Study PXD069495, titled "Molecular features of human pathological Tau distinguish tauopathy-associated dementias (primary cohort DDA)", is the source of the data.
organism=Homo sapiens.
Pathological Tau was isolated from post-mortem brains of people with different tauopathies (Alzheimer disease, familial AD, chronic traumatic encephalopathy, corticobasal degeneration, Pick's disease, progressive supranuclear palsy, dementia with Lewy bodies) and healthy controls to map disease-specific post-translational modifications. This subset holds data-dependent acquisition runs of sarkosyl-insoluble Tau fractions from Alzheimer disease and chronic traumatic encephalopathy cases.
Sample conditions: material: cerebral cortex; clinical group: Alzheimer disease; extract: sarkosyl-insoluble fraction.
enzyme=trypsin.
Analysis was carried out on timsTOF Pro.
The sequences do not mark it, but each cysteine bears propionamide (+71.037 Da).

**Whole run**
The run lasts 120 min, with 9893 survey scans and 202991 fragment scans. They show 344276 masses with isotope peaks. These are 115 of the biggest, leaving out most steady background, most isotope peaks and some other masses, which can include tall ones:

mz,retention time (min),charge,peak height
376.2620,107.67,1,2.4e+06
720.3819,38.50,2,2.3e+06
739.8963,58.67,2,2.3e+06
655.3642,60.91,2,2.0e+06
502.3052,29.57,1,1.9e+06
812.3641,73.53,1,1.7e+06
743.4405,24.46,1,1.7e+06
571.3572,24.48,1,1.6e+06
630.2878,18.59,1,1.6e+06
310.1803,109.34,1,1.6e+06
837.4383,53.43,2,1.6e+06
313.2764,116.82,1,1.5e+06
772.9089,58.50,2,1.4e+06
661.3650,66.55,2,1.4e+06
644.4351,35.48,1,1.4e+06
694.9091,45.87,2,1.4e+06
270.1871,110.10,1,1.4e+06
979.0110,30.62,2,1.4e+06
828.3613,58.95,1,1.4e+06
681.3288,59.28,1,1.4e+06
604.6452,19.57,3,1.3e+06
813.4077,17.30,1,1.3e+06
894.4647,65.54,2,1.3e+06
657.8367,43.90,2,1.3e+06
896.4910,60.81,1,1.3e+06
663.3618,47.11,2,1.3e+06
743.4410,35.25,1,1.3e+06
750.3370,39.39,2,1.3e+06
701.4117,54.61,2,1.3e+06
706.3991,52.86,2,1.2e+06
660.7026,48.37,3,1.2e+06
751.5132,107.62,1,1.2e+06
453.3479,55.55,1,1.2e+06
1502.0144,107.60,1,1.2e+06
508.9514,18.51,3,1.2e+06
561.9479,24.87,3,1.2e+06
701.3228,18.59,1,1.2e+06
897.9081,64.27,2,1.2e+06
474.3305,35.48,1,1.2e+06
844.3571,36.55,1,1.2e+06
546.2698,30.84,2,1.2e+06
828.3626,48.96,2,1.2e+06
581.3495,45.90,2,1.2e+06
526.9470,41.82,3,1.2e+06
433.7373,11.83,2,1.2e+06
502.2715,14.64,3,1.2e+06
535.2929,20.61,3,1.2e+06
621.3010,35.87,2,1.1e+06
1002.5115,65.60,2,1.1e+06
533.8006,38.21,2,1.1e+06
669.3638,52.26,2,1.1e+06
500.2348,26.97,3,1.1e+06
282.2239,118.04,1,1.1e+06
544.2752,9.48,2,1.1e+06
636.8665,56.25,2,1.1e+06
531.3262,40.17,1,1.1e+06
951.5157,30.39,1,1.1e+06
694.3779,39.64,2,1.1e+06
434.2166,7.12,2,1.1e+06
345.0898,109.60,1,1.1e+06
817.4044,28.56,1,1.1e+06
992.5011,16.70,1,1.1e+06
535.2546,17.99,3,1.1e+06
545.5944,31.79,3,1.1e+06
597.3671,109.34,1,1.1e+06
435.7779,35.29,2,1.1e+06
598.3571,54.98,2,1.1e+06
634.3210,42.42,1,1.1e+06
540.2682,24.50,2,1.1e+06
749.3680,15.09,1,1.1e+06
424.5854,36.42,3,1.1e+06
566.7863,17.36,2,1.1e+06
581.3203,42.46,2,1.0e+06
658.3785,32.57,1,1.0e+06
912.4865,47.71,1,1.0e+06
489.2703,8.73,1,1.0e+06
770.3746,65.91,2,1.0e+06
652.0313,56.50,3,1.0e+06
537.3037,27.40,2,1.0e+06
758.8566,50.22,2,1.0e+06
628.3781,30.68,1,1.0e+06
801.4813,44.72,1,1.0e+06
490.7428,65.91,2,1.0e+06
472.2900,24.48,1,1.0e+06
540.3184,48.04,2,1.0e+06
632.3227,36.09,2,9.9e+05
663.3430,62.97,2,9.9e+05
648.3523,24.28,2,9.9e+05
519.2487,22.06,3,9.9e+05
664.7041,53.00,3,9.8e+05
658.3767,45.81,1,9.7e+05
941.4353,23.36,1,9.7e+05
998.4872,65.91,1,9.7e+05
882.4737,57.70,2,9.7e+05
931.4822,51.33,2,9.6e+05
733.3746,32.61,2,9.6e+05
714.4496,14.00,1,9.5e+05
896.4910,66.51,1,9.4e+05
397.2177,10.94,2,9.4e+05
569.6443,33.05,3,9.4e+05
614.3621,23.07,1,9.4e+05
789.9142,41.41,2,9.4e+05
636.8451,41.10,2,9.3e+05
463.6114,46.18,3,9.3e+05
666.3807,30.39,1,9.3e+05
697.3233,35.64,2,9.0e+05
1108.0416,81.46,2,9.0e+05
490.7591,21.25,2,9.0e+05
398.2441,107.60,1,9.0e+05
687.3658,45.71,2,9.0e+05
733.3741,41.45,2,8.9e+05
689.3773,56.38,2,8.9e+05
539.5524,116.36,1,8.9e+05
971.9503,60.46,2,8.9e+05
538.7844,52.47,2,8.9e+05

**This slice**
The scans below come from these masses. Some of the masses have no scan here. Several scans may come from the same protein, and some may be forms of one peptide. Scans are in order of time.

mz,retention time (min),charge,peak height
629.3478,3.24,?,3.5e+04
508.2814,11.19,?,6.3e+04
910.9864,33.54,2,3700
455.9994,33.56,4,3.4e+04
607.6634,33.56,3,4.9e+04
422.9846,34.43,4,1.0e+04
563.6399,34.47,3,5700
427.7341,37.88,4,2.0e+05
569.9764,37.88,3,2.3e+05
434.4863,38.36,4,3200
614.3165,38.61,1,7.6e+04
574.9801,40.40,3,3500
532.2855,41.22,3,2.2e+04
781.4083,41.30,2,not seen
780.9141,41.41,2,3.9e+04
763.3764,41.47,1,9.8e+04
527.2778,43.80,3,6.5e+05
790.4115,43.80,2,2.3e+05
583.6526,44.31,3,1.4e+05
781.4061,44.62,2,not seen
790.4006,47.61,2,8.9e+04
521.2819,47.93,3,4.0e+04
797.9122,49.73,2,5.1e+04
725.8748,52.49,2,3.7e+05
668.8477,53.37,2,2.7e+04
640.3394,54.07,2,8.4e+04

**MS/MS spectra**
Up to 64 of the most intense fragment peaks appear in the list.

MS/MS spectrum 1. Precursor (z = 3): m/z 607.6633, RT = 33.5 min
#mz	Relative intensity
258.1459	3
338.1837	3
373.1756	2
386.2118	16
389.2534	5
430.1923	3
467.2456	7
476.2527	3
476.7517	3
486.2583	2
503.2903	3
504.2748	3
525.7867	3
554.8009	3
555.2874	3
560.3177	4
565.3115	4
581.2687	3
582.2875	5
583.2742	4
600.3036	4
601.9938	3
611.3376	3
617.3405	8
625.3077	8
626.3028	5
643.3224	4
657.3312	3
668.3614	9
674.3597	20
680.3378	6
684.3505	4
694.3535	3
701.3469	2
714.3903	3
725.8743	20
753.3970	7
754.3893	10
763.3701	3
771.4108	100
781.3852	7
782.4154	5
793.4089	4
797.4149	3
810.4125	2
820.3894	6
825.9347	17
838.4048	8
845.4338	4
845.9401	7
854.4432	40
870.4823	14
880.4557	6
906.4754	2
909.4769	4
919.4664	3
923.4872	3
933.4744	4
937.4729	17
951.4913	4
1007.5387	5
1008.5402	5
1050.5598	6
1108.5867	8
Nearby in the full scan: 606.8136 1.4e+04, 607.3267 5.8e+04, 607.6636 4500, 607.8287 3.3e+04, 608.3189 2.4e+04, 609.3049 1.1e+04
What it could be: {"IGSLDNITHVPGGGNK[GG]K": "fairly high, 90%"}
From: Microtubule-associated protein tau (MAPT, P10636)
Peaks accounted for:
- b3+, 258.1459
- int(THV), 338.1837
- int(GSLD), 373.1756
- y7++, 386.2118
- y2+, 389.2534
- int(SLDN), 430.1923
- b9-H2O++, 467.2456
- b9++, 476.2527
- b9++ iso1, 476.7517
- b5+, 486.2583
- y3+, 503.2903
- y9++, 504.2748
- b10++, 525.7867
- y10++, 554.8009
- y4+, 560.3177
- b11-H2O++, 565.3115
- b6-H2O+, 582.2875
- b6-NH3+, 583.2742
- b6+, 600.3036
- precursor-NH3+++, 601.9938
- y11++, 611.3376
- y5+, 617.3405
- int(PGGGNK[GG]), 625.3077
- y6-NH3+, 657.3312
- y12++, 668.3614
- y6+, 674.3597
- y13++, 725.8743
- y7-NH3+, 754.3893
- y7+, 771.4108
- y14++, 782.4154
- b8-NH3+, 797.4149
- y15++, 825.9347
- y16-H2O++, 845.4338
- y16-NH3++, 845.9401
- y16++, 854.4432
- y8+, 870.4823
- b9-H2O+, 933.4744
- b9+, 951.4913
- y9+, 1007.5387
- y9+ iso1, 1008.5402
- b10+, 1050.5598
- y10+, 1108.5867

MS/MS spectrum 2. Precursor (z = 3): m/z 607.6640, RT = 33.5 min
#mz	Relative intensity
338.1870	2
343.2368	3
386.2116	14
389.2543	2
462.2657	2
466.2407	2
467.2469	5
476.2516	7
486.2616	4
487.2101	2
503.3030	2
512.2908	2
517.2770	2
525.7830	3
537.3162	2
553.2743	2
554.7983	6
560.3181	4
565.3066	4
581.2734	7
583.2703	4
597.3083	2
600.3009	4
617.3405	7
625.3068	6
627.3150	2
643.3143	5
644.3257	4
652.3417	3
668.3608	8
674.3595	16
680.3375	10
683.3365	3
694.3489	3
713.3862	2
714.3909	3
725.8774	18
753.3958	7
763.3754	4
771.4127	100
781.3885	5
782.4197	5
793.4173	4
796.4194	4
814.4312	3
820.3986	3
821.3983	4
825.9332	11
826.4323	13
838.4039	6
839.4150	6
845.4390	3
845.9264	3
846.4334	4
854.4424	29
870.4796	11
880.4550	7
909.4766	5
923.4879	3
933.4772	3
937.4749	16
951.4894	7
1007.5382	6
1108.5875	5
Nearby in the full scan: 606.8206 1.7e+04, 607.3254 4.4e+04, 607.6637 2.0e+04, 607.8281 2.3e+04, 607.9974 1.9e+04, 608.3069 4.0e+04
The same precursor as scan 1 and at about the same time. The peaks in common include that scan's y9+, y10+, y10++, y12++, y13++, y14++, y15++ and y16++.
What it could be: {"IGSLDNITHVPGGGNK[GG]K": "fairly high, 90%"}
From: Microtubule-associated protein tau (MAPT, P10636)
Peaks accounted for:
- y7++, 386.2116
- y2+, 389.2543
- int(NITH), 466.2407
- b9-H2O++, 467.2469
- b9++, 476.2516
- b5+, 486.2616
- y3+, 503.3030
- b10-NH3++, 517.2770
- b10++, 525.7830
- y10++, 554.7983
- y4+, 560.3181
- b11-H2O++, 565.3066
- b6-NH3+, 583.2703
- b6+, 600.3009
- y5+, 617.3405
- int(PGGGNK[GG]), 625.3068
- y12++, 668.3608
- y6+, 674.3595
- b7+, 713.3862
- y13++, 725.8774
- y7+, 771.4127
- y14++, 782.4197
- b8-H2O+, 796.4194
- b8+, 814.4312
- y15++, 825.9332
- y15++ iso1, 826.4323
- y16-H2O++, 845.4390
- y16-NH3++, 845.9264
- y16-NH3++ iso1, 846.4334
- y16++, 854.4424
- y8+, 870.4796
- b9-H2O+, 933.4772
- b9+, 951.4894
- y9+, 1007.5382
- y10+, 1108.5875

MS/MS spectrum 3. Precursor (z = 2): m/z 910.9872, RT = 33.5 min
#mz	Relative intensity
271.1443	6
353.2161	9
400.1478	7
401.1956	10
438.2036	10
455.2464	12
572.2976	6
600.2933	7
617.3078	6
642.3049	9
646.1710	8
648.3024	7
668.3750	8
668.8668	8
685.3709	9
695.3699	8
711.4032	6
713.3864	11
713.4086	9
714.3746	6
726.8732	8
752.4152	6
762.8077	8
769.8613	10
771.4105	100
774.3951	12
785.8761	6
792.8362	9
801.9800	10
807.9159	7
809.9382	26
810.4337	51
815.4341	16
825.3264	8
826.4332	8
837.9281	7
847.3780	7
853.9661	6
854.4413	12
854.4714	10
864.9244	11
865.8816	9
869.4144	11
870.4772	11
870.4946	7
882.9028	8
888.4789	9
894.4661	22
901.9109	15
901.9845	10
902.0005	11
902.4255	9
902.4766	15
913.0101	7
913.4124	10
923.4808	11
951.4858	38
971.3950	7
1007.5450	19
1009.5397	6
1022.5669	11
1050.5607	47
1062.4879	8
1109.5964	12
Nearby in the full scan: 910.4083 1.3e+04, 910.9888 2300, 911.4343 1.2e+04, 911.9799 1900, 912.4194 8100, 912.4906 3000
What it could be: {"IGSLDNITHVPGGGNK[GG]K": "very low, 30%", "IGSLDNITHVPGGGNKK[GG]": "very low, 5%"}
These differ only in where the modification sits.
From: Microtubule-associated protein tau (MAPT, P10636), if the peptide is right
Peaks accounted for, taking the likeliest candidate:
- b4-H2O+, 353.2161
- b6+, 600.2933
- b7-H2O+, 695.3699
- b7+, 713.3864
- y7+, 771.4105
- b16++, 837.9281
- y16++, 854.4413
- y8+, 870.4772
- precursor-H2O++, 901.9845
- precursor-NH3++, 902.4766
- b9+, 951.4858
- y9+, 1007.5450
- a10+, 1022.5669
- b10+, 1050.5607

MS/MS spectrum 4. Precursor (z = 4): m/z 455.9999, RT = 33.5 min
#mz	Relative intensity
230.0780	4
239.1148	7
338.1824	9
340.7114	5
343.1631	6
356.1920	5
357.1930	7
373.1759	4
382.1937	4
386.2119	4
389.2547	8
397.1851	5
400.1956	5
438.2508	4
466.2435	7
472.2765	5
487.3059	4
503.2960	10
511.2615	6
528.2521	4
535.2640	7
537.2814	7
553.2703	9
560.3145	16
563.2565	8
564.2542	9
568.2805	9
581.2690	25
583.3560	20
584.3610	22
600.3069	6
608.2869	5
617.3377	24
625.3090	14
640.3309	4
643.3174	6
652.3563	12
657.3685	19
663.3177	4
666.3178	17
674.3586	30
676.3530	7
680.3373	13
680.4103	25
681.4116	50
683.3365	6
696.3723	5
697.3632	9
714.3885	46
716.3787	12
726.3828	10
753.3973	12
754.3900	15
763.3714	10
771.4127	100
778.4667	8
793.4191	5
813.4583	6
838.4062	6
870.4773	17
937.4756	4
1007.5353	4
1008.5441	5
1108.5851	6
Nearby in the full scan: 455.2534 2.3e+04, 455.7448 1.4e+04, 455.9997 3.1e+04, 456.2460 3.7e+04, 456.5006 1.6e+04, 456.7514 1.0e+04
The same neutral mass as scan 2, in a different charge state and at about the same time. Recurring here: that scan's y4+, y5+, y6+, y7+, y7++, y8+, y9+ and y10+.
What it could be: {"IGSLDNITHVPGGGNK[GG]K": "fairly high, 90%"}
From: Microtubule-associated protein tau (MAPT, P10636)
Peaks accounted for:
- int(THV), 338.1824
- int(LDN), 343.1631
- y7++, 386.2119
- y2+, 389.2547
- int(NITH), 466.2435
- y3+, 503.2960
- y4+, 560.3145
- b6+, 600.3069
- y5+, 617.3377
- int(PGGGNK[GG]), 625.3090
- y6+, 674.3586
- y7-NH3+, 754.3900
- y7+, 771.4127
- y8+, 870.4773
- y9+, 1007.5353
- y9+ iso1, 1008.5441
- y10+, 1108.5851

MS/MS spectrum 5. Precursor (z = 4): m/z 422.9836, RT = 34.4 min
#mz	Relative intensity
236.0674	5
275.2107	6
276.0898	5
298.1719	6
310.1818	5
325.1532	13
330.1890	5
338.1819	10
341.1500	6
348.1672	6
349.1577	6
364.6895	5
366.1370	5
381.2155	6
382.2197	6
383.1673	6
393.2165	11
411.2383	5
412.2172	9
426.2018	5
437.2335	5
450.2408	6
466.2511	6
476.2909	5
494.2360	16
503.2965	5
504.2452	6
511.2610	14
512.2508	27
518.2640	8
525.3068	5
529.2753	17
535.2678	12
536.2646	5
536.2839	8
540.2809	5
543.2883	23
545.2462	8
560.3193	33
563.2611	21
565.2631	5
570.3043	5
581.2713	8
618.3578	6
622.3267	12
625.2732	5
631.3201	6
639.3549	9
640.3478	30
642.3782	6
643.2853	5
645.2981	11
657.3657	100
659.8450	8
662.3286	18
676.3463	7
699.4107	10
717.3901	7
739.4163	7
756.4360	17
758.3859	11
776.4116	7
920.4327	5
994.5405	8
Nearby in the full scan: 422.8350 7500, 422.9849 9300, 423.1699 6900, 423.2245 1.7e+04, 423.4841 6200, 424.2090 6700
What it could be: {"IGSLD[Dehydrated]NITHVPGGGNKK": "medium, 70%", "IGS[Dehydrated]LDNITHVPGGGNKK": "very low, 10%", "IGSLDNIT[Dehydrated]HVPGGGNKK": "very low, 5%"}
These differ only in where the modification sits.
From: Microtubule-associated protein tau (MAPT, P10636)
Peaks accounted for, taking the likeliest candidate:
- y2+, 275.2107
- int(LD[Dehydrated]N), 325.1532
- int(THV), 338.1819
- int(PGGGN), 383.1673
- int(D[Dehydrated]NIT), 426.2018
- b5-H2O+, 450.2408
- y5+, 503.2965
- int(PGGGNK), 511.2610
- y6-NH3+, 543.2883
- y6+, 560.3193
- b6-NH3+, 565.2631
- b13++, 622.3267
- y7-NH3+, 640.3478
- y7+, 657.3657
- y13++, 659.8450
- y8-NH3+, 739.4163
- y8+, 756.4360
- y10+, 994.5405

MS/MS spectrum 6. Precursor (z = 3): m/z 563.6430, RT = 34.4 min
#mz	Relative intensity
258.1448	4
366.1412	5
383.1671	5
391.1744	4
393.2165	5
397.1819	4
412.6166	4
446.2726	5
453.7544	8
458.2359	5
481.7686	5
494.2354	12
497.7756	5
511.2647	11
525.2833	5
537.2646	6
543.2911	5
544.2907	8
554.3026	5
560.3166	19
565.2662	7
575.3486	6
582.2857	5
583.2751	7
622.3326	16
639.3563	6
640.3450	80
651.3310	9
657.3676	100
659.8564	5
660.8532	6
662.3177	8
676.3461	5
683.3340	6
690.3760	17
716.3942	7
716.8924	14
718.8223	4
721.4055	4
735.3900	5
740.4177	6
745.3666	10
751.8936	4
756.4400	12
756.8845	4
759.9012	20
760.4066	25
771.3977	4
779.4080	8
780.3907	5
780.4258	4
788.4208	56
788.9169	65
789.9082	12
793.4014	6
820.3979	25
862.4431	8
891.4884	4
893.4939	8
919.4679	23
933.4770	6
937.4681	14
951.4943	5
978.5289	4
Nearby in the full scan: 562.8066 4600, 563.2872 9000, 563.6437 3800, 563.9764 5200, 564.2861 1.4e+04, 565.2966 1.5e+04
Relative to scan 1, the neutral mass is about 132.06 Da lighter. Recurring here: that scan's b3+. Moved by the same mass, divided by the ion's charge: scan 1's y13++ to 659.8564, y14++ to 716.3942, y15++ to 759.9012, y16++ to 788.4208.
What it could be: {"IGSLD[Dehydrated]NITHVPGGGNKK": "medium, 75%", "IGSLDNIT[Dehydrated]HVPGGGNKK": "very low, 10%"}
These differ only in where the modification sits.
From: Microtubule-associated protein tau (MAPT, P10636)
Peaks accounted for, taking the likeliest candidate:
- b3+, 258.1448
- int(PGGGN), 383.1671
- y4+, 446.2726
- b9-H2O++, 458.2359
- y10++, 497.7756
- int(PGGGNK), 511.2647
- y6-NH3+, 543.2911
- y6+, 560.3166
- b6-NH3+, 565.2662
- b6+, 582.2857
- b13++, 622.3326
- y7-NH3+, 640.3450
- y13-NH3++, 651.3310
- y7+, 657.3676
- y13++, 659.8564
- y14++, 716.3942
- y8+, 756.4400
- y15++, 759.9012
- y15++ iso1, 760.4066
- b8-NH3+, 779.4080
- y16++, 788.4208
- y16++ iso1, 788.9169
- y9+, 893.4939
- b9+, 933.4770

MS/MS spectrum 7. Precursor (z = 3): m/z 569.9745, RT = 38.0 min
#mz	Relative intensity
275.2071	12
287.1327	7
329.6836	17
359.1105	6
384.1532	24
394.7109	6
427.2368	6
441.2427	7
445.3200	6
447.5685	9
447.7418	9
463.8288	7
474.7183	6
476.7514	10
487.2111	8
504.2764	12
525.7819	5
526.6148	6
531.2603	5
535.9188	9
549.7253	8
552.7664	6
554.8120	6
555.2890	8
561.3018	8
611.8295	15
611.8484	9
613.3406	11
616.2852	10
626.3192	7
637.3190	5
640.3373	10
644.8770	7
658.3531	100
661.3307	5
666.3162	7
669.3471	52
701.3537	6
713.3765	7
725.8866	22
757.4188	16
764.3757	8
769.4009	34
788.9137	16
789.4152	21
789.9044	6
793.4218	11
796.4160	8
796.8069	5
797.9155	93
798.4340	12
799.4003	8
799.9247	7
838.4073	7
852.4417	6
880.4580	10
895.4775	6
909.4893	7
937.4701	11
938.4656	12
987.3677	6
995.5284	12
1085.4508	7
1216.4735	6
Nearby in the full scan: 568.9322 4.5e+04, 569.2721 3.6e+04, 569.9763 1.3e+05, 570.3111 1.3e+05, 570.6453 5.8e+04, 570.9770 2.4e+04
Compared with scan 1, this peptide measures about 113.07 Da lighter. Shared peaks include scan 1's b10++. Moved by the same mass, divided by the ion's charge: scan 1's y5+ to 504.2764, y6+ to 561.3018, y7+ to 658.3531, y7++ to 329.6836, y8+ to 757.4188.
What it could be: {"IGSLDNITHVPGGGN[Deamidated]KK": "fairly high, 95%"}
From: Microtubule-associated protein tau (MAPT, P10636)
Peaks accounted for:
- y2+, 275.2071
- y7++, 329.6836
- int(PGGGN[Deamidated]), 384.1532
- y9++, 447.7418
- y5+, 504.2764
- b10++, 525.7819
- y11++, 554.8120
- y6+, 561.3018
- y12++, 611.8295
- y7+, 658.3531
- y13++, 669.3471
- b7+, 713.3765
- y14++, 725.8866
- y8+, 757.4188
- y15++, 769.4009
- y16-H2O++, 788.9137
- y16-H2O++ iso1, 789.4152
- b8-H2O+, 796.4160
- y16++, 797.9155
- y10+, 995.5284

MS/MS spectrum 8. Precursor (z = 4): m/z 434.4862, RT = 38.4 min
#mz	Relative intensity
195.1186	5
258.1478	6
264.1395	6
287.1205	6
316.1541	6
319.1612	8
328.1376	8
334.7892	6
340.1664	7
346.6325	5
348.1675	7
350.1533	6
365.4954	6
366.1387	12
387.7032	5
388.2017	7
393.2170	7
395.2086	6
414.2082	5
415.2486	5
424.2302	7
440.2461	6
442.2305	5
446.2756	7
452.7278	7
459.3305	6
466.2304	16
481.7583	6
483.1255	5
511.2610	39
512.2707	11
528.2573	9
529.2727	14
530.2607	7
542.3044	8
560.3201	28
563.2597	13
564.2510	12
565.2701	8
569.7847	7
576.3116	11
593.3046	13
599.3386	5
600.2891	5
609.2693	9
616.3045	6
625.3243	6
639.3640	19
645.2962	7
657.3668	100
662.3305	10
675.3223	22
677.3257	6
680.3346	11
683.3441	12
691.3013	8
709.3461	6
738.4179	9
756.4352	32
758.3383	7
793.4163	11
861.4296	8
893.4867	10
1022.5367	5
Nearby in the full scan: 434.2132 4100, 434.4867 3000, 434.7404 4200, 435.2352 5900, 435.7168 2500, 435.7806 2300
What it could be: {"[Formyl]-IGSLDNITHVPGGGNKK": "low, 55%", "IGSLDNIT[Formyl]HVPGGGNKK": "very low, 30%"}
These differ only in where the modification sits.
From: Microtubule-associated protein tau (MAPT, P10636)
Peaks accounted for, taking the likeliest candidate:
- a3+, 258.1478
- y4+, 446.2756
- int(PGGGNK), 511.2610
- y6+, 560.3201
- y7+, 657.3668
- y8+, 756.4352
- y9+, 893.4867

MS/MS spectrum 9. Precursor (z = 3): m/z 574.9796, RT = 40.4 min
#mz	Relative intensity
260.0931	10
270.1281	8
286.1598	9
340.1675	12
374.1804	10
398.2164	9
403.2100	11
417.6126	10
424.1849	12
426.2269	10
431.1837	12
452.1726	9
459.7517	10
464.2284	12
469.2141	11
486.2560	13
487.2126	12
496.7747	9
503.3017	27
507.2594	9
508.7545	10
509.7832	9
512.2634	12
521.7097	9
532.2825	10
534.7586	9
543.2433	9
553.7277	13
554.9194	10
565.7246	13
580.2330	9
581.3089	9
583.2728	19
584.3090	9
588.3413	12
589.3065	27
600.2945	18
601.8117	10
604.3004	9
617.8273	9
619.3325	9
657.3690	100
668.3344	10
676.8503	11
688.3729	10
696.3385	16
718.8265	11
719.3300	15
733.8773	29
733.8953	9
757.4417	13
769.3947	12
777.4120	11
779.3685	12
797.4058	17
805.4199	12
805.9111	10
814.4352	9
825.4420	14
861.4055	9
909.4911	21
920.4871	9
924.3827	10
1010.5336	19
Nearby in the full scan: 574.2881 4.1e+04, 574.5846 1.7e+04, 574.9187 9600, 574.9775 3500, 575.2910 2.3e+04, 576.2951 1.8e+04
Relative to scan 7, this peptide measures about 15.02 Da heavier. Shifted by that mass, divided by the ion's charge: scan 7's y10+ to 1010.5336, y12++ to 619.3325, y13++ to 676.8503, y16++ to 805.4199.
What it could be: {"IGSLDNITH[Oxidation]VPGGGNKK": "medium, 65%", "IGSLDNITHVP[Oxidation]GGGNKK": "very low, 5%"}
These differ only in where the modification sits.
From: Microtubule-associated protein tau (MAPT, P10636), if the peptide is right
Peaks accounted for, taking the likeliest candidate:
- b5+, 486.2560
- y10-H2O++, 496.7747
- y5+, 503.3017
- b6-NH3+, 583.2728
- b6+, 600.2945
- b12-H2O++, 601.8117
- y12++, 619.3325
- y7+, 657.3690
- y13-NH3++, 668.3344
- y13++, 676.8503
- b8-NH3+, 797.4058
- y16++, 805.4199
- b8+, 814.4352
- y9+, 909.4911
- y10+, 1010.5336

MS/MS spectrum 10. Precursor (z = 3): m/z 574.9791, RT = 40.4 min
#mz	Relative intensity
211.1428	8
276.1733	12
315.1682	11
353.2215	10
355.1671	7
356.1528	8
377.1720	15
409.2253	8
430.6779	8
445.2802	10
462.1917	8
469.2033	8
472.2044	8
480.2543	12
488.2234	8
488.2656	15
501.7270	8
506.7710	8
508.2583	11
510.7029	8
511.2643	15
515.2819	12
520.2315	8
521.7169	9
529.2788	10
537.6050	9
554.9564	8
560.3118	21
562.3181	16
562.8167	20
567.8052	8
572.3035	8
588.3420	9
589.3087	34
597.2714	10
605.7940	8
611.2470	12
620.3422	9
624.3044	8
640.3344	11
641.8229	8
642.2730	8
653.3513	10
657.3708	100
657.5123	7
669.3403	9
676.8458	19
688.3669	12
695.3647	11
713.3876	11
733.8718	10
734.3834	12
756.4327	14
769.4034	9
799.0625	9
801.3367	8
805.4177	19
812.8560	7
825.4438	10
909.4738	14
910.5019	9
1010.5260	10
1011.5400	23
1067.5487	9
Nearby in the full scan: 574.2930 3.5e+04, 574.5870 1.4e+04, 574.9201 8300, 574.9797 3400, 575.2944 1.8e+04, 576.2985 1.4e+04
Against scan 7, this peptide measures about 15.01 Da heavier. Shared peaks include that scan's b7+. Moved by the same mass, divided by the ion's charge: scan 7's y10+ to 1010.5260, y11++ to 562.3181, y13++ to 676.8458, y16++ to 805.4177.
What it could be: {"IGSLDNITH[Oxidation]VPGGGNKK": "fairly high, 90%"}
From: Microtubule-associated protein tau (MAPT, P10636)
Peaks accounted for:
- b4-H2O+, 353.2215
- y6+, 560.3118
- y11++, 562.3181
- y11++ iso1, 562.8167
- y7-NH3+, 640.3344
- y7+, 657.3708
- y13++, 676.8458
- b7-H2O+, 695.3647
- b7+, 713.3876
- y8+, 756.4327
- y16++, 805.4177
- y9+, 909.4738
- y10+, 1010.5260

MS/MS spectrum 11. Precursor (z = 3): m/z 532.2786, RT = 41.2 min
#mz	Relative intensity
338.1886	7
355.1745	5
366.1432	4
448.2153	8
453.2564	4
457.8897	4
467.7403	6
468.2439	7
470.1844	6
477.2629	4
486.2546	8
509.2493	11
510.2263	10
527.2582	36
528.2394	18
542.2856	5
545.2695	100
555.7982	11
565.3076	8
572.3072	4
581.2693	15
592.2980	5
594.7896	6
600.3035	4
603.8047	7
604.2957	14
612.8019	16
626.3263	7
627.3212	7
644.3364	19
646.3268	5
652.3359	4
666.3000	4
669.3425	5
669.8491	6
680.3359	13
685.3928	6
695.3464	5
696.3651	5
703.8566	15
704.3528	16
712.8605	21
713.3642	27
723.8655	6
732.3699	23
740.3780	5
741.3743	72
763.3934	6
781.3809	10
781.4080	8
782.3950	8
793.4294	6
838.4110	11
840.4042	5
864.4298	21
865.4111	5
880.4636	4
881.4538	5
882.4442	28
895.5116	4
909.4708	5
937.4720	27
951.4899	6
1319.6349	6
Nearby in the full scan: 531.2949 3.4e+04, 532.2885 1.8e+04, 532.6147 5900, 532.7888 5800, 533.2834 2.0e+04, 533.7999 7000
What it could be: {"IGSLDNITHVP[Oxidation]GGGNK": "very low, 35%"}
From: Microtubule-associated protein tau (MAPT, P10636), if the peptide is right
Peaks accounted for:
- b9-NH3++, 467.7403
- b5-H2O+, 468.2439
- b5+, 486.2546
- y6-NH3+, 528.2394
- y6+, 545.2695
- a6+, 572.3072
- b6+, 600.3035
- y12-H2O++, 603.8047
- y12-NH3++, 604.2957
- y12++, 612.8019
- y7+, 644.3364
- y13++, 669.3425
- y13++ iso1, 669.8491
- b7-NH3+, 696.3651
- y14-H2O++, 703.8566
- y14-NH3++, 704.3528
- y14++, 712.8605
- y14++ iso1, 713.3642
- y15-H2O++, 732.3699
- y15++, 741.3743
- y8+, 781.4080
- y9-H2O+, 864.4298
- y9-NH3+, 865.4111
- y9+, 882.4442
- b9+, 951.4899

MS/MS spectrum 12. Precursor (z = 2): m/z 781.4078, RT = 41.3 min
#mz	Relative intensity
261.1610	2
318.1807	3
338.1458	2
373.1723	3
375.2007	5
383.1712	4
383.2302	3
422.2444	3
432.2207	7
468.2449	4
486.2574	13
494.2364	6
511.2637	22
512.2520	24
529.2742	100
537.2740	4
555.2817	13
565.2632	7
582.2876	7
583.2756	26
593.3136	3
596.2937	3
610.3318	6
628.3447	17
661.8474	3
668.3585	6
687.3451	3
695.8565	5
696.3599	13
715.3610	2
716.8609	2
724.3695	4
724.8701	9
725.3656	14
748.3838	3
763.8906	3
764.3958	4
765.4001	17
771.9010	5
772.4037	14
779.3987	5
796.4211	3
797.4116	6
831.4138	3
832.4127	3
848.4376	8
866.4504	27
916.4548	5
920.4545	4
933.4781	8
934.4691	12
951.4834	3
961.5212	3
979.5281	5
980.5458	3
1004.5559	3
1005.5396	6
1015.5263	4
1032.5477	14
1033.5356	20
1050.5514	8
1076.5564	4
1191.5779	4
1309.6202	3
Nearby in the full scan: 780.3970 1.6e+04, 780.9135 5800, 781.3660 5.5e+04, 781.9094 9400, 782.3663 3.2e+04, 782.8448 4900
Compared with scan 1, this peptide measures about 259.17 Da lighter. Shared peaks include scan 1's b5+. Shifted by that mass, divided by the ion's charge: scan 1's y13++ to 596.2937 (y12++ here), y16++ to 724.8701 (y15++ here).
What it could be: {"IGSLDN[Ammonia-loss]ITHVPGGGNK": "fairly high, 90%"}
From: Microtubule-associated protein tau (MAPT, P10636)
Peaks accounted for:
- y3+, 318.1807
- int(GSLD), 373.1723
- y4+, 375.2007
- int(PGGGN), 383.1712
- y5+, 432.2207
- b5-H2O+, 468.2449
- b5+, 486.2574
- y6-NH3+, 512.2520
- y6+, 529.2742
- a6+, 555.2817
- b6-H2O+, 565.2632
- b6+, 583.2756
- y12++, 596.2937
- y7+, 628.3447
- y14-H2O++, 687.3451
- b7+, 696.3599
- y15++, 724.8701
- y15++ iso1, 725.3656
- y8-NH3+, 748.3838
- y8+, 765.4001
- precursor-H2O++, 772.4037
- b8-H2O+, 779.3987
- b8+, 797.4116
- y9-H2O+, 848.4376
- y9+, 866.4504
- b9-H2O+, 916.4548
- b9+, 934.4691
- y10-H2O+, 961.5212
- y10+, 979.5281
- a10+, 1005.5396
- b10-H2O+, 1015.5263
- b10+, 1033.5356
- y11+, 1076.5564
- y12+, 1191.5779

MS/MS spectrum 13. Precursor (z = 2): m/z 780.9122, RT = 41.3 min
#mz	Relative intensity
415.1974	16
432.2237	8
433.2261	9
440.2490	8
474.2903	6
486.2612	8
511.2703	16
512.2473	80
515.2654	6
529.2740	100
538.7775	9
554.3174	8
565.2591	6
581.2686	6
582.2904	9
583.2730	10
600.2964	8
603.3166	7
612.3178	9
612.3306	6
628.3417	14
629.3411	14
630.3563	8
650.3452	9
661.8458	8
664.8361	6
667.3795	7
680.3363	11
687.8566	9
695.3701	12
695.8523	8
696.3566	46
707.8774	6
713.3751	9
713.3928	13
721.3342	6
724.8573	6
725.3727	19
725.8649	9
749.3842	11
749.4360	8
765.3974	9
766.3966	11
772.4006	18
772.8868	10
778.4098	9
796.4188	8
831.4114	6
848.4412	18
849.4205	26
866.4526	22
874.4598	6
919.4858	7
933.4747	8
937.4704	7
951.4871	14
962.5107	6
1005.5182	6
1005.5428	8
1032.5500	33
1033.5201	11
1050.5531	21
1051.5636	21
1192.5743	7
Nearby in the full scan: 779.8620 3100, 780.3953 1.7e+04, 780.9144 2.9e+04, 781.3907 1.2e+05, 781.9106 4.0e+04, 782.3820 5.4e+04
Relative to scan 12, the neutral mass is about 0.99 Da lighter. Shared peaks include that scan's b5+, y5+, y6+, y7+ and y8+. Shifted by that mass: scan 12's b8+ to 796.4188, b9+ to 933.4747, b10+ to 1032.5500.
What it could be: {"IGSLDNIT[Dehydrated]HVPGGGNK": "fairly high, 85%"}
From: Microtubule-associated protein tau (MAPT, P10636)
Peaks accounted for:
- y5-NH3+, 415.1974
- y5+, 432.2237
- b5+, 486.2612
- y6-NH3+, 512.2473
- y6+, 529.2740
- b6-H2O+, 582.2904
- b6-NH3+, 583.2730
- b6+, 600.2964
- y7+, 628.3417
- b7-H2O+, 695.3701
- y14++, 695.8523
- b7-NH3+, 696.3566
- b7+, 713.3751
- y8+, 765.3974
- precursor-NH3++, 772.4006
- b8-H2O+, 778.4098
- b8+, 796.4188
- y9-NH3+, 831.4114
- y9+, 848.4412
- b9+, 933.4747
- b10+, 1032.5500

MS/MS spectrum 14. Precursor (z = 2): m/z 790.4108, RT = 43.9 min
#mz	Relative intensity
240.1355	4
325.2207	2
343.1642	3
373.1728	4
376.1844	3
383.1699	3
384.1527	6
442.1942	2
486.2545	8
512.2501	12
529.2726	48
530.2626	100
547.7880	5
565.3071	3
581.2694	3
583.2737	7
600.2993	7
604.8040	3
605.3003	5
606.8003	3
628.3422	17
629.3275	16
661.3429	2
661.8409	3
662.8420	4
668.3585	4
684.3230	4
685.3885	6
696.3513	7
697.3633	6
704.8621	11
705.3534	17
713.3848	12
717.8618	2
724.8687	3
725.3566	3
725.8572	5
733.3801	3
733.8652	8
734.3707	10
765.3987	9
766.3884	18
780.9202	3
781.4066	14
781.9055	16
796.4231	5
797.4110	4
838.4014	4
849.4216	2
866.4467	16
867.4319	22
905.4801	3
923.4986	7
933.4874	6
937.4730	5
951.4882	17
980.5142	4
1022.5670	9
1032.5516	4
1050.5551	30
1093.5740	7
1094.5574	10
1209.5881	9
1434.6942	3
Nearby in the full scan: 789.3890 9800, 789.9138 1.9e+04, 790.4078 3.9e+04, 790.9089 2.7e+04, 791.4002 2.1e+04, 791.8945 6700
Against scan 7, this peptide measures about 128.09 Da lighter. The peaks in common include scan 7's b7+. Moved by the same mass, divided by the ion's charge: scan 7's y5+ to 376.1844 (y4+ here), y7+ to 530.2626 (y6+ here), y8+ to 629.3275 (y7+ here), y10+ to 867.4319 (y9+ here), y12++ to 547.7880 (y11++ here).
What it could be: {"IGSLDNITHVPGGGN[Deamidated]K": "fairly high, 95%"}
From: Microtubule-associated protein tau (MAPT, P10636)
Peaks accounted for:
- b3-H2O+, 240.1355
- int(LDN), 343.1642
- int(GSLD), 373.1728
- y4+, 376.1844
- int(PGGGN[Deamidated]), 384.1527
- b5+, 486.2545
- y6+, 530.2626
- y11++, 547.7880
- b11-H2O++, 565.3071
- b6-NH3+, 583.2737
- b6+, 600.2993
- y12++, 605.3003
- y7+, 629.3275
- y13++, 661.8409
- a7+, 685.3885
- b7-NH3+, 696.3513
- y14++, 705.3534
- b7+, 713.3848
- y15-H2O++, 724.8687
- y15-NH3++, 725.3566
- y15++, 733.8652
- y15++ iso1, 734.3707
- y8+, 766.3884
- precursor-H2O++, 781.4066
- precursor-NH3++, 781.9055
- b8-H2O+, 796.4231
- b8-NH3+, 797.4110
- y9-H2O+, 849.4216
- y9+, 867.4319
- a9+, 923.4986
- b9-H2O+, 933.4874
- b9+, 951.4882
- y10+, 980.5142
- a10+, 1022.5670
- b10-H2O+, 1032.5516
- b10+, 1050.5551
- y11+, 1094.5574
- y12+, 1209.5881

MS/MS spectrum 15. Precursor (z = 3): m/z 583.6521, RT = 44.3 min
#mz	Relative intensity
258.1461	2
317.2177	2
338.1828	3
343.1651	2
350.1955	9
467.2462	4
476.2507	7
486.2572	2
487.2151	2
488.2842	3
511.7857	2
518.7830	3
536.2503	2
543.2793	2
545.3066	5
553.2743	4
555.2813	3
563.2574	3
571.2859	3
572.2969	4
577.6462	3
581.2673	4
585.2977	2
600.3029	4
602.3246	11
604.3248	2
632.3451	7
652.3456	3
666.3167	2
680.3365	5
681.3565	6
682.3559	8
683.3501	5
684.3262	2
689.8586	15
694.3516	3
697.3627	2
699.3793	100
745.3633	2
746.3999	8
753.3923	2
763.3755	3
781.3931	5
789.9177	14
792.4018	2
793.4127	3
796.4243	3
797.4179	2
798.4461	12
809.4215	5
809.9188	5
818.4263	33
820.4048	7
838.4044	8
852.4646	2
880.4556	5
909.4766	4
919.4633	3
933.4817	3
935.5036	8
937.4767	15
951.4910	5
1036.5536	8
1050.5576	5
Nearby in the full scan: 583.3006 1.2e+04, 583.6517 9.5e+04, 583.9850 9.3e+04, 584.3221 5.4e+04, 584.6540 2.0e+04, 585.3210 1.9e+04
Relative to scan 10, this peptide measures about 26.02 Da heavier. Moved by the same mass, divided by the ion's charge: that scan's y9+ to 935.5036, y10+ to 1036.5536, y13++ to 689.8586, y16++ to 818.4263.
What it could be: {"IGSLDNITHVPGGGNK[Acetyl]K": "fairly high, 90%"}
From: Microtubule-associated protein tau (MAPT, P10636)
Peaks accounted for:
- b3+, 258.1461
- y2+, 317.2177
- int(THV), 338.1828
- y7++, 350.1955
- b9-H2O++, 467.2462
- b9++, 476.2507
- b5+, 486.2572
- y4+, 488.2842
- y10++, 518.7830
- y5+, 545.3066
- int(PGGGNK[Acetyl]), 553.2743
- precursor-H2O+++, 577.6462
- y6-NH3+, 585.2977
- b6+, 600.3029
- y6+, 602.3246
- y12++, 632.3451
- y7-NH3+, 682.3559
- y13++, 689.8586
- y7+, 699.3793
- y14++, 746.3999
- y15-NH3++, 781.3931
- y15++, 789.9177
- b16-NH3++, 793.4127
- b8-H2O+, 796.4243
- y8+, 798.4461
- y16-H2O++, 809.4215
- y16-NH3++, 809.9188
- y16++, 818.4263
- b9-H2O+, 933.4817
- y9+, 935.5036
- b9+, 951.4910
- y10+, 1036.5536
- b10+, 1050.5576

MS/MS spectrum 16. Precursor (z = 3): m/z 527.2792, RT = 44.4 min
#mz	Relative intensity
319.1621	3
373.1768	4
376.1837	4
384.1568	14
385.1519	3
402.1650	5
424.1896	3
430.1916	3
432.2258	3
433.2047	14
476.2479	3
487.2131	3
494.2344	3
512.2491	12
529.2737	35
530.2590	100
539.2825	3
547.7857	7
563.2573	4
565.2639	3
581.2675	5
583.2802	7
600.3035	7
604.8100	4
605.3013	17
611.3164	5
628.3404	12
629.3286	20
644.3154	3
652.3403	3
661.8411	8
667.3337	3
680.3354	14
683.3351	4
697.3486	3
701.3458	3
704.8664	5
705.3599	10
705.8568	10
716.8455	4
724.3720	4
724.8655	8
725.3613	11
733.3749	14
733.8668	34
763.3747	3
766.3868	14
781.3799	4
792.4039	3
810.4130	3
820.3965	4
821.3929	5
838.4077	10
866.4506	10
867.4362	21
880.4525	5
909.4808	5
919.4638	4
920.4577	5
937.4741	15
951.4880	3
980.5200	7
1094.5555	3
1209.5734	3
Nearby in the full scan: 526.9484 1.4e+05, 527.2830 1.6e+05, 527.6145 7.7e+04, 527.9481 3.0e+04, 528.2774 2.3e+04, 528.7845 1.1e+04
Same neutral mass as scan 14, at another charge. The peaks in common include scan 14's y9+, y10+, y11+, y11++, y12++, y13++, y14++ and y15++.
What it could be: {"IGSLDNITHVPGGGN[Deamidated]K": "fairly high, 95%"}
From: Microtubule-associated protein tau (MAPT, P10636)
Peaks accounted for:
- y3+, 319.1621
- y4+, 376.1837
- int(SLDN), 430.1916
- y5+, 433.2047
- b9++, 476.2479
- y6+, 530.2590
- y11++, 547.7857
- b6-NH3+, 583.2802
- b6+, 600.3035
- y12++, 605.3013
- y7+, 629.3286
- y13++, 661.8411
- y14++, 705.3599
- y14++ iso1, 705.8568
- y15-H2O++, 724.8655
- y15-NH3++, 725.3613
- y15++, 733.8668
- y8+, 766.3868
- y9+, 867.4362
- b9+, 951.4880
- y10+, 980.5200
- y11+, 1094.5555

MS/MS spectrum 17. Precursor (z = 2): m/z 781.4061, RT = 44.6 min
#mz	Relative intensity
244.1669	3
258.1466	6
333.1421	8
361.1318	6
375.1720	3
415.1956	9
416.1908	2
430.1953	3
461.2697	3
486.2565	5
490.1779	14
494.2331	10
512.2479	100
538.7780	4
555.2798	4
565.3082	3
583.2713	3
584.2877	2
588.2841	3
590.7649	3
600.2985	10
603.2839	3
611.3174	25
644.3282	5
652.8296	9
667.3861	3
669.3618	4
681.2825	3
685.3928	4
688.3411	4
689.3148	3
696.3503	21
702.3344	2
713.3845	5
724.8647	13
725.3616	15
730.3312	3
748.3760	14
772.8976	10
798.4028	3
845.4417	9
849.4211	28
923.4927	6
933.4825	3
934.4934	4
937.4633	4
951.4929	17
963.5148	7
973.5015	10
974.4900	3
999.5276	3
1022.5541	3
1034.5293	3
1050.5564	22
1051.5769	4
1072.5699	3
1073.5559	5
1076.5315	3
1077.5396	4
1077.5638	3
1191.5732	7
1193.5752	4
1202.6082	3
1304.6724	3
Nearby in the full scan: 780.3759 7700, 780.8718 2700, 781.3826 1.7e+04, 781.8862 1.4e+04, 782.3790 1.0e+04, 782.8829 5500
The same precursor as scan 12, but 3 min later. A modification may sit on another residue here, which would move the fragments between the two sites. Shared peaks include that scan's b5+, y12+ and y15++.
What it could be: {"IGSLDNITHVPGGGN[Ammonia-loss]K": "medium, 70%"}
From: Microtubule-associated protein tau (MAPT, P10636), if the peptide is right
Peaks accounted for:
- b3+, 258.1466
- y5+, 415.1956
- int(SLDN), 430.1953
- b5+, 486.2565
- y6+, 512.2479
- y11++, 538.7780
- b11-H2O++, 565.3082
- b6-NH3+, 583.2713
- b6+, 600.2985
- y7+, 611.3174
- y13-NH3++, 644.3282
- y13++, 652.8296
- a7+, 685.3928
- y14++, 696.3503
- b7+, 713.3845
- y15++, 724.8647
- y15++ iso1, 725.3616
- y8+, 748.3760
- precursor-NH3++, 772.8976
- y9+, 849.4211
- a9+, 923.4927
- b9-H2O+, 933.4825
- b9+, 951.4929
- b10+, 1050.5564
- y12+, 1191.5732
- y13+, 1304.6724

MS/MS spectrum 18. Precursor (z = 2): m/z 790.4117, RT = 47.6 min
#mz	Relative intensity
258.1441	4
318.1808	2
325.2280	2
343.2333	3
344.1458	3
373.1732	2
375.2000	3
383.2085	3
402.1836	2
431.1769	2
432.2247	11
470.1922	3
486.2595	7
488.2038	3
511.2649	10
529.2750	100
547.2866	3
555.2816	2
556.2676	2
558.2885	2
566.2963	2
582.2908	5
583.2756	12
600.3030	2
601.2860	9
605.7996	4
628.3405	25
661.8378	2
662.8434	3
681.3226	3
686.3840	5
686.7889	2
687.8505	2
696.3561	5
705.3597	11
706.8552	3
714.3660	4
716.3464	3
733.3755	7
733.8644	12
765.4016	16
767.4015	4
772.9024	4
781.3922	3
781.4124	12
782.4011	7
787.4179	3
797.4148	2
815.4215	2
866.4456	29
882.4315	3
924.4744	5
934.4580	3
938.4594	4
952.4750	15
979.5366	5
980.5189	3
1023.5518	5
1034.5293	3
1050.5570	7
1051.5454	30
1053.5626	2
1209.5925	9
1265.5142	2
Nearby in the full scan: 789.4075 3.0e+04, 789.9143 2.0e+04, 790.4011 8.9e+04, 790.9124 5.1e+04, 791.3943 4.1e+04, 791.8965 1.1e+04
The same precursor as scan 14, but 4 min later. A modification may sit on another residue here, which would move the fragments between the two sites. Recurring here: scan 14's b5+, y12+, y13++, y14++ and y15++.
What it could be: {"IGSLDN[Deamidated]ITHVPGGGNK": "fairly high, 95%"}
From: Microtubule-associated protein tau (MAPT, P10636)
Peaks accounted for:
- b3+, 258.1441
- y3+, 318.1808
- int(LDN[Deamidated]), 344.1458
- int(GSLD), 373.1732
- y4+, 375.2000
- y8++, 383.2085
- int(SLDN[Deamidated]), 431.1769
- y5+, 432.2247
- b5+, 486.2595
- y6+, 529.2750
- b11-NH3++, 566.2963
- b6-H2O+, 583.2756
- b6+, 601.2860
- y7+, 628.3405
- y13++, 661.8378
- b7-H2O+, 696.3561
- y14++, 705.3597
- b7+, 714.3660
- y15++, 733.8644
- y8+, 765.4016
- precursor-H2O++, 781.3922
- a8+, 787.4179
- b8-H2O+, 797.4148
- b8+, 815.4215
- y9+, 866.4456
- b9-H2O+, 934.4580
- b9+, 952.4750
- y10+, 979.5366
- a10+, 1023.5518
- b10-NH3+, 1034.5293
- b10+, 1051.5454
- y12+, 1209.5925

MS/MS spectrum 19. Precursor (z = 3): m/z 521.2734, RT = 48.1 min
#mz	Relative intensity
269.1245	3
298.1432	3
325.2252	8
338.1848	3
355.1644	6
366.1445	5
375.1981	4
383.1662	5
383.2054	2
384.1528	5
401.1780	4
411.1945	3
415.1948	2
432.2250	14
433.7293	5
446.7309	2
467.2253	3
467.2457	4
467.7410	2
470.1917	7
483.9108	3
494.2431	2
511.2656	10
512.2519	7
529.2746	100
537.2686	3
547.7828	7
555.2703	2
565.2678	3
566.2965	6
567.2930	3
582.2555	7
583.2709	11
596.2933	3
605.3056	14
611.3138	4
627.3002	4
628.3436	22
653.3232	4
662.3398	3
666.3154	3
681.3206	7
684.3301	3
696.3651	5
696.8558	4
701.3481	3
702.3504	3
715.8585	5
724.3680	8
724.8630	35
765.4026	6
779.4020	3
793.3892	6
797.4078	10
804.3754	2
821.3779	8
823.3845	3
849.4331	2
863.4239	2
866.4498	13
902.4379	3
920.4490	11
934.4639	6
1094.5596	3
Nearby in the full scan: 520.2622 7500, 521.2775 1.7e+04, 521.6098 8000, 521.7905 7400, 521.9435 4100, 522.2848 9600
The same neutral mass as scan 12, in a different charge state, but 7 min later. Recurring here: scan 12's y4+, y5+, y6+, y7+, y8+, y9+, y12++ and y15++.
What it could be: {"IGSLDN[Ammonia-loss]ITHVPGGGNK": "medium, 70%"}
From: Microtubule-associated protein tau (MAPT, P10636), if the peptide is right
Peaks accounted for:
- int(PGGG), 269.1245
- int(THV), 338.1848
- y4+, 375.1981
- int(PGGGN), 383.1662
- y8++, 383.2054
- y5-NH3+, 415.1948
- y5+, 432.2250
- y9++, 433.7293
- b9++, 467.7410
- y6-NH3+, 512.2519
- y6+, 529.2746
- b6-H2O+, 565.2678
- b6+, 583.2709
- y12++, 596.2933
- y7-NH3+, 611.3138
- y7+, 628.3436
- b7+, 696.3651
- y15-H2O++, 715.8585
- y15++, 724.8630
- y8+, 765.4026
- b8-H2O+, 779.4020
- b8+, 797.4078
- y9+, 866.4498
- b9+, 934.4639

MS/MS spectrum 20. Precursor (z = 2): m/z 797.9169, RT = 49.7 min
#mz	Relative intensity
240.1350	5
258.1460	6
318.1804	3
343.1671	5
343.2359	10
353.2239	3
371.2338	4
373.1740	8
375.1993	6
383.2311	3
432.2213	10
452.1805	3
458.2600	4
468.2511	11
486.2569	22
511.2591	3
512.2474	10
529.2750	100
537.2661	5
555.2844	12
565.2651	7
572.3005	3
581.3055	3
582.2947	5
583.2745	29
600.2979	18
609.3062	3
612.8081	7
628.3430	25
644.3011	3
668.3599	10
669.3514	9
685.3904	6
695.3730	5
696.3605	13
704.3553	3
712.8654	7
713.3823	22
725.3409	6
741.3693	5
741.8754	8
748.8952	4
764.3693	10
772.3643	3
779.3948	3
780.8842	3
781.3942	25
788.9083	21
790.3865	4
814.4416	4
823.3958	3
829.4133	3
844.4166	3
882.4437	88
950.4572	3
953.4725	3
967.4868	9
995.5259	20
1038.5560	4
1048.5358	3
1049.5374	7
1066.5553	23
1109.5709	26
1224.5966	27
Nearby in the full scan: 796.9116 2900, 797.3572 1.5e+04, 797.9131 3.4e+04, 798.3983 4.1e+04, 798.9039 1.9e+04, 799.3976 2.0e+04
Relative to scan 10, the neutral mass is about 128.10 Da lighter. Shared peaks include that scan's b7+. Shifted by that mass: that scan's y6+ to 432.2213 (y5+ here), y7+ to 529.2750 (y6+ here), y8+ to 628.3430 (y7+ here), y9+ to 781.3942 (y8+ here), y10+ to 882.4437 (y9+ here).
What it could be: {"IGSLDNITH[Oxidation]VPGGGNK": "fairly high, 90%"}
From: Microtubule-associated protein tau (MAPT, P10636)
Peaks accounted for:
- b3-H2O+, 240.1350
- b3+, 258.1460
- y3+, 318.1804
- a4+, 343.2359
- b4-H2O+, 353.2239
- b4+, 371.2338
- int(GSLD), 373.1740
- y4+, 375.1993
- y5+, 432.2213
- a5+, 458.2600
- b5-H2O+, 468.2511
- b5+, 486.2569
- y6-NH3+, 512.2474
- y6+, 529.2750
- y11++, 555.2844
- b6-H2O+, 582.2947
- b6-NH3+, 583.2745
- b6+, 600.2979
- y12++, 612.8081
- y7+, 628.3430
- y13++, 669.3514
- a7+, 685.3904
- b7-H2O+, 695.3730
- b7-NH3+, 696.3605
- y14-NH3++, 704.3553
- y14++, 712.8654
- b7+, 713.3823
- y15++, 741.3693
- y15++ iso1, 741.8754
- y8-NH3+, 764.3693
- y8+, 781.3942
- precursor-H2O++, 788.9083
- b8+, 814.4416
- y9+, 882.4437
- b9-NH3+, 950.4572
- b9+, 967.4868
- y10+, 995.5259
- a10+, 1038.5560
- b10-H2O+, 1048.5358
- b10-NH3+, 1049.5374
- b10+, 1066.5553
- y11+, 1109.5709
- y12+, 1224.5966

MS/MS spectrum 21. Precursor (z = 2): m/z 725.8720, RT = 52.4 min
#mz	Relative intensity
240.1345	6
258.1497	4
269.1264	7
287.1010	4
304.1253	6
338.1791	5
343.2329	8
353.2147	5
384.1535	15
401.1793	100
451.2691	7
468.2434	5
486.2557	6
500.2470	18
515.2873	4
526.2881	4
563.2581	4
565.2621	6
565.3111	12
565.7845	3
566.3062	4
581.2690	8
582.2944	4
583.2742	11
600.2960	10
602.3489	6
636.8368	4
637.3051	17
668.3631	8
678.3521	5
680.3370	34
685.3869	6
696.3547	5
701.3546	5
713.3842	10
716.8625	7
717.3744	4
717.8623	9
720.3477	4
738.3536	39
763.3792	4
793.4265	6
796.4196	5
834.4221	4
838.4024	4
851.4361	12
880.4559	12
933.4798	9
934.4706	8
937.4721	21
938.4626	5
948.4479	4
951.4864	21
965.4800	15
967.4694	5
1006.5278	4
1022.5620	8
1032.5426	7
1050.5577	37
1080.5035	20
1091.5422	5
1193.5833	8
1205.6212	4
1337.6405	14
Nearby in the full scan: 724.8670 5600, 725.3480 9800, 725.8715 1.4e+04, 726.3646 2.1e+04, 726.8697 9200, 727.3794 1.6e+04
Relative to scan 13, the neutral mass is about 110.08 Da lighter. Shared peaks include that scan's b5+, b6+ and b7+. Shifted by that mass: that scan's y9+ to 738.3536 (y8+ here).
What it could be: {"IGSLDNITHVPGGGN": "high, 99%"}
From: Microtubule-associated protein tau (MAPT, P10636)
Peaks accounted for:
- b3-H2O+, 240.1345
- int(PGGG), 269.1264
- y4-NH3+, 287.1010
- y4+, 304.1253
- b4-H2O+, 353.2147
- y5-NH3+, 384.1535
- y5+, 401.1793
- int(ITHV), 451.2691
- b5-H2O+, 468.2434
- b5+, 486.2557
- y6+, 500.2470
- b11-H2O++, 565.3111
- b6-H2O+, 582.2944
- b6-NH3+, 583.2742
- b6+, 600.2960
- y7+, 637.3051
- a7+, 685.3869
- b7-NH3+, 696.3547
- b7+, 713.3842
- precursor-H2O++, 716.8625
- y8-H2O+, 720.3477
- y8+, 738.3536
- b8-H2O+, 796.4196
- y9+, 851.4361
- b9-H2O+, 933.4798
- b9-NH3+, 934.4706
- y10-NH3+, 948.4479
- b9+, 951.4864
- y10+, 965.4800
- a10+, 1022.5620
- b10-H2O+, 1032.5426
- b10+, 1050.5577
- y11+, 1080.5035
- y12+, 1193.5833
- y14+, 1337.6405

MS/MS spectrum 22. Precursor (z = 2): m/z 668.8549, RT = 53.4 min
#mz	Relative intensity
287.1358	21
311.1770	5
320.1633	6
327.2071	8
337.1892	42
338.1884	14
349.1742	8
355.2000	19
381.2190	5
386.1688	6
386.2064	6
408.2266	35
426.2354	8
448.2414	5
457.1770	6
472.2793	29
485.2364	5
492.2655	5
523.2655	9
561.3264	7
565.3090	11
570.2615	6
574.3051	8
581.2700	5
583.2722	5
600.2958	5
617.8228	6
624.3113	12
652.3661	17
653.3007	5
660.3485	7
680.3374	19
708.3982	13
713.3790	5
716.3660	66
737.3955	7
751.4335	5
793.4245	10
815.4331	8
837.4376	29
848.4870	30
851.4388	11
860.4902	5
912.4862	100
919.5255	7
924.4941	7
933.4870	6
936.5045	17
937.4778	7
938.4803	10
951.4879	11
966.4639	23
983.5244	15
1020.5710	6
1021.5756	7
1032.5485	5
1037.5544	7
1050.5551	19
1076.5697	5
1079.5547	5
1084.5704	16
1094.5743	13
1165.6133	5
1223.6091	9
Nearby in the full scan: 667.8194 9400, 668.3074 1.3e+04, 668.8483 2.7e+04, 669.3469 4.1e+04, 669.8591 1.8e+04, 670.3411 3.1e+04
Relative to scan 21, this peptide measures about 114.03 Da lighter. The peaks in common include that scan's b6+, b7+, b9+ and b10+. Shifted by that mass: that scan's y6+ to 386.2064 (y5+ here), y7+ to 523.2655 (y6+ here), y8+ to 624.3113 (y7+ here), y9+ to 737.3955 (y8+ here), y10+ to 851.4388 (y9+ here).
What it could be: {"IGSLDNITHVPGGG": "high, 99%"}
From: Microtubule-associated protein tau (MAPT, P10636)
Peaks accounted for:
- y4+, 287.1358
- y5+, 386.2064
- y6+, 523.2655
- b11-H2O++, 565.3090
- b11++, 574.3051
- b6-NH3+, 583.2722
- b6+, 600.2958
- y7+, 624.3113
- b7+, 713.3790
- y8+, 737.3955
- y9+, 851.4388
- b9-H2O+, 933.4870
- b9+, 951.4879
- y10+, 966.4639
- b10-H2O+, 1032.5485
- b10+, 1050.5551
- y11+, 1079.5547
- y13+, 1223.6091

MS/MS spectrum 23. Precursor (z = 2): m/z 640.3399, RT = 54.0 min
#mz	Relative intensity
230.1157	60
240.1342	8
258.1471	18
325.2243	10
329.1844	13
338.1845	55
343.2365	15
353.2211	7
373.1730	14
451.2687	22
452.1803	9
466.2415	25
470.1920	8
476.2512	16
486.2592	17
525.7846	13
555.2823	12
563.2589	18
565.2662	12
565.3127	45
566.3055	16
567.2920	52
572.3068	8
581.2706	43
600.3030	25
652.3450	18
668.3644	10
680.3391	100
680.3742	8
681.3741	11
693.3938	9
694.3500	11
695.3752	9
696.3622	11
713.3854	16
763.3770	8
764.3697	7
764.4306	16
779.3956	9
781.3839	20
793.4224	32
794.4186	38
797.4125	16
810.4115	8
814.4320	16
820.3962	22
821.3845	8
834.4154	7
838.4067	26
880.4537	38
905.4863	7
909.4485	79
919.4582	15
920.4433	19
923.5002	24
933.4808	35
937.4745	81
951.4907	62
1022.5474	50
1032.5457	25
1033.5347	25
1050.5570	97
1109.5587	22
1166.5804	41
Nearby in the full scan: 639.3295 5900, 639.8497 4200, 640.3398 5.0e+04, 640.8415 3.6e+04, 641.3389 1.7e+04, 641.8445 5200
Compared with scan 22, this peptide measures about 57.03 Da lighter. Recurring here: scan 22's b6+, b7+, b9+ and b10+. Shifted by that mass: scan 22's y5+ to 329.1844 (y4+ here), y6+ to 466.2415 (y5+ here), y7+ to 567.2920 (y6+ here), y8+ to 680.3742 (y7+ here), y9+ to 794.4186 (y8+ here).
What it could be: {"IGSLDNITHVPGG": "high, 99%"}
From: Microtubule-associated protein tau (MAPT, P10636)
Peaks accounted for:
- y3+, 230.1157
- b3-H2O+, 240.1342
- b3+, 258.1471
- y4+, 329.1844
- int(THV), 338.1845
- b4-H2O+, 353.2211
- int(GSLD), 373.1730
- int(ITHV), 451.2687
- y5+, 466.2415
- b9++, 476.2512
- b5+, 486.2592
- b10++, 525.7846
- y11++, 555.2823
- b11-H2O++, 565.3127
- y6+, 567.2920
- a6+, 572.3068
- b6+, 600.3030
- y7+, 680.3742
- b7-H2O+, 695.3752
- b7-NH3+, 696.3622
- b7+, 713.3854
- y8+, 794.4186
- b8-NH3+, 797.4125
- b8+, 814.4320
- y9+, 909.4485
- a9+, 923.5002
- b9-H2O+, 933.4808
- b9+, 951.4907
- b10-H2O+, 1032.5457
- b10-NH3+, 1033.5347
- b10+, 1050.5570
- y11+, 1109.5587
- y12+, 1166.5804

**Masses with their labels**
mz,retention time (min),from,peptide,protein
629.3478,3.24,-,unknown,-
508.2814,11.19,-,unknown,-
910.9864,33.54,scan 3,IGSLDNITHVPGGGNK[GG]K (only a guess),"MAPT, if the peptide is right"
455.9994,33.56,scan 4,IGSLDNITHVPGGGNK[GG]K,MAPT
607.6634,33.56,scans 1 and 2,IGSLDNITHVPGGGNK[GG]K,MAPT
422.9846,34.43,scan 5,IGSLD[Dehydrated]NITHVPGGGNKK (site uncertain),MAPT
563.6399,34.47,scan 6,IGSLD[Dehydrated]NITHVPGGGNKK (site uncertain),MAPT
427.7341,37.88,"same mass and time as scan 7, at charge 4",IGSLDNITHVPGGGN[Deamidated]KK,MAPT
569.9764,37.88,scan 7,IGSLDNITHVPGGGN[Deamidated]KK,MAPT
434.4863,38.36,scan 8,[Formyl]-IGSLDNITHVPGGGNKK (site uncertain),MAPT
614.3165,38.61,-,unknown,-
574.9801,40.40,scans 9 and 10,IGSLDNITH[Oxidation]VPGGGNKK,MAPT
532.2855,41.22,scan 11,IGSLDNITHVP[Oxidation]GGGNK (only a guess),"MAPT, if the peptide is right"
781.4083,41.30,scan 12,IGSLDN[Ammonia-loss]ITHVPGGGNK,MAPT
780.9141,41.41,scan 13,IGSLDNIT[Dehydrated]HVPGGGNK,MAPT
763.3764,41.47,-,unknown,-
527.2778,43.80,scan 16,IGSLDNITHVPGGGN[Deamidated]K,MAPT
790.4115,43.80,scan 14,IGSLDNITHVPGGGN[Deamidated]K,MAPT
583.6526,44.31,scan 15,IGSLDNITHVPGGGNK[Acetyl]K,MAPT
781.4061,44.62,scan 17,IGSLDNITHVPGGGN[Ammonia-loss]K (uncertain),"MAPT, if the peptide is right"
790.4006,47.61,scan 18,IGSLDN[Deamidated]ITHVPGGGNK,MAPT
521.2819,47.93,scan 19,IGSLDN[Ammonia-loss]ITHVPGGGNK (uncertain),"MAPT, if the peptide is right"
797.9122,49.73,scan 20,IGSLDNITH[Oxidation]VPGGGNK,MAPT
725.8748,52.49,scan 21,IGSLDNITHVPGGGN,MAPT
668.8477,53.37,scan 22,IGSLDNITHVPGGG,MAPT
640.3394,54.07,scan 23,IGSLDNITHVPGG,MAPT

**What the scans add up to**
- Scans 1, 2, 4, 5, 6, 7, 8, 10, 12, 13, 14, 15, 16, 18, 20, 21, 22 and 23: 5 peptides of Microtubule-associated protein tau (MAPT, P10636). These scans cover residues 671-687 of its 758 residues. Scans 3, 9, 11, 17 and 19 may belong here too.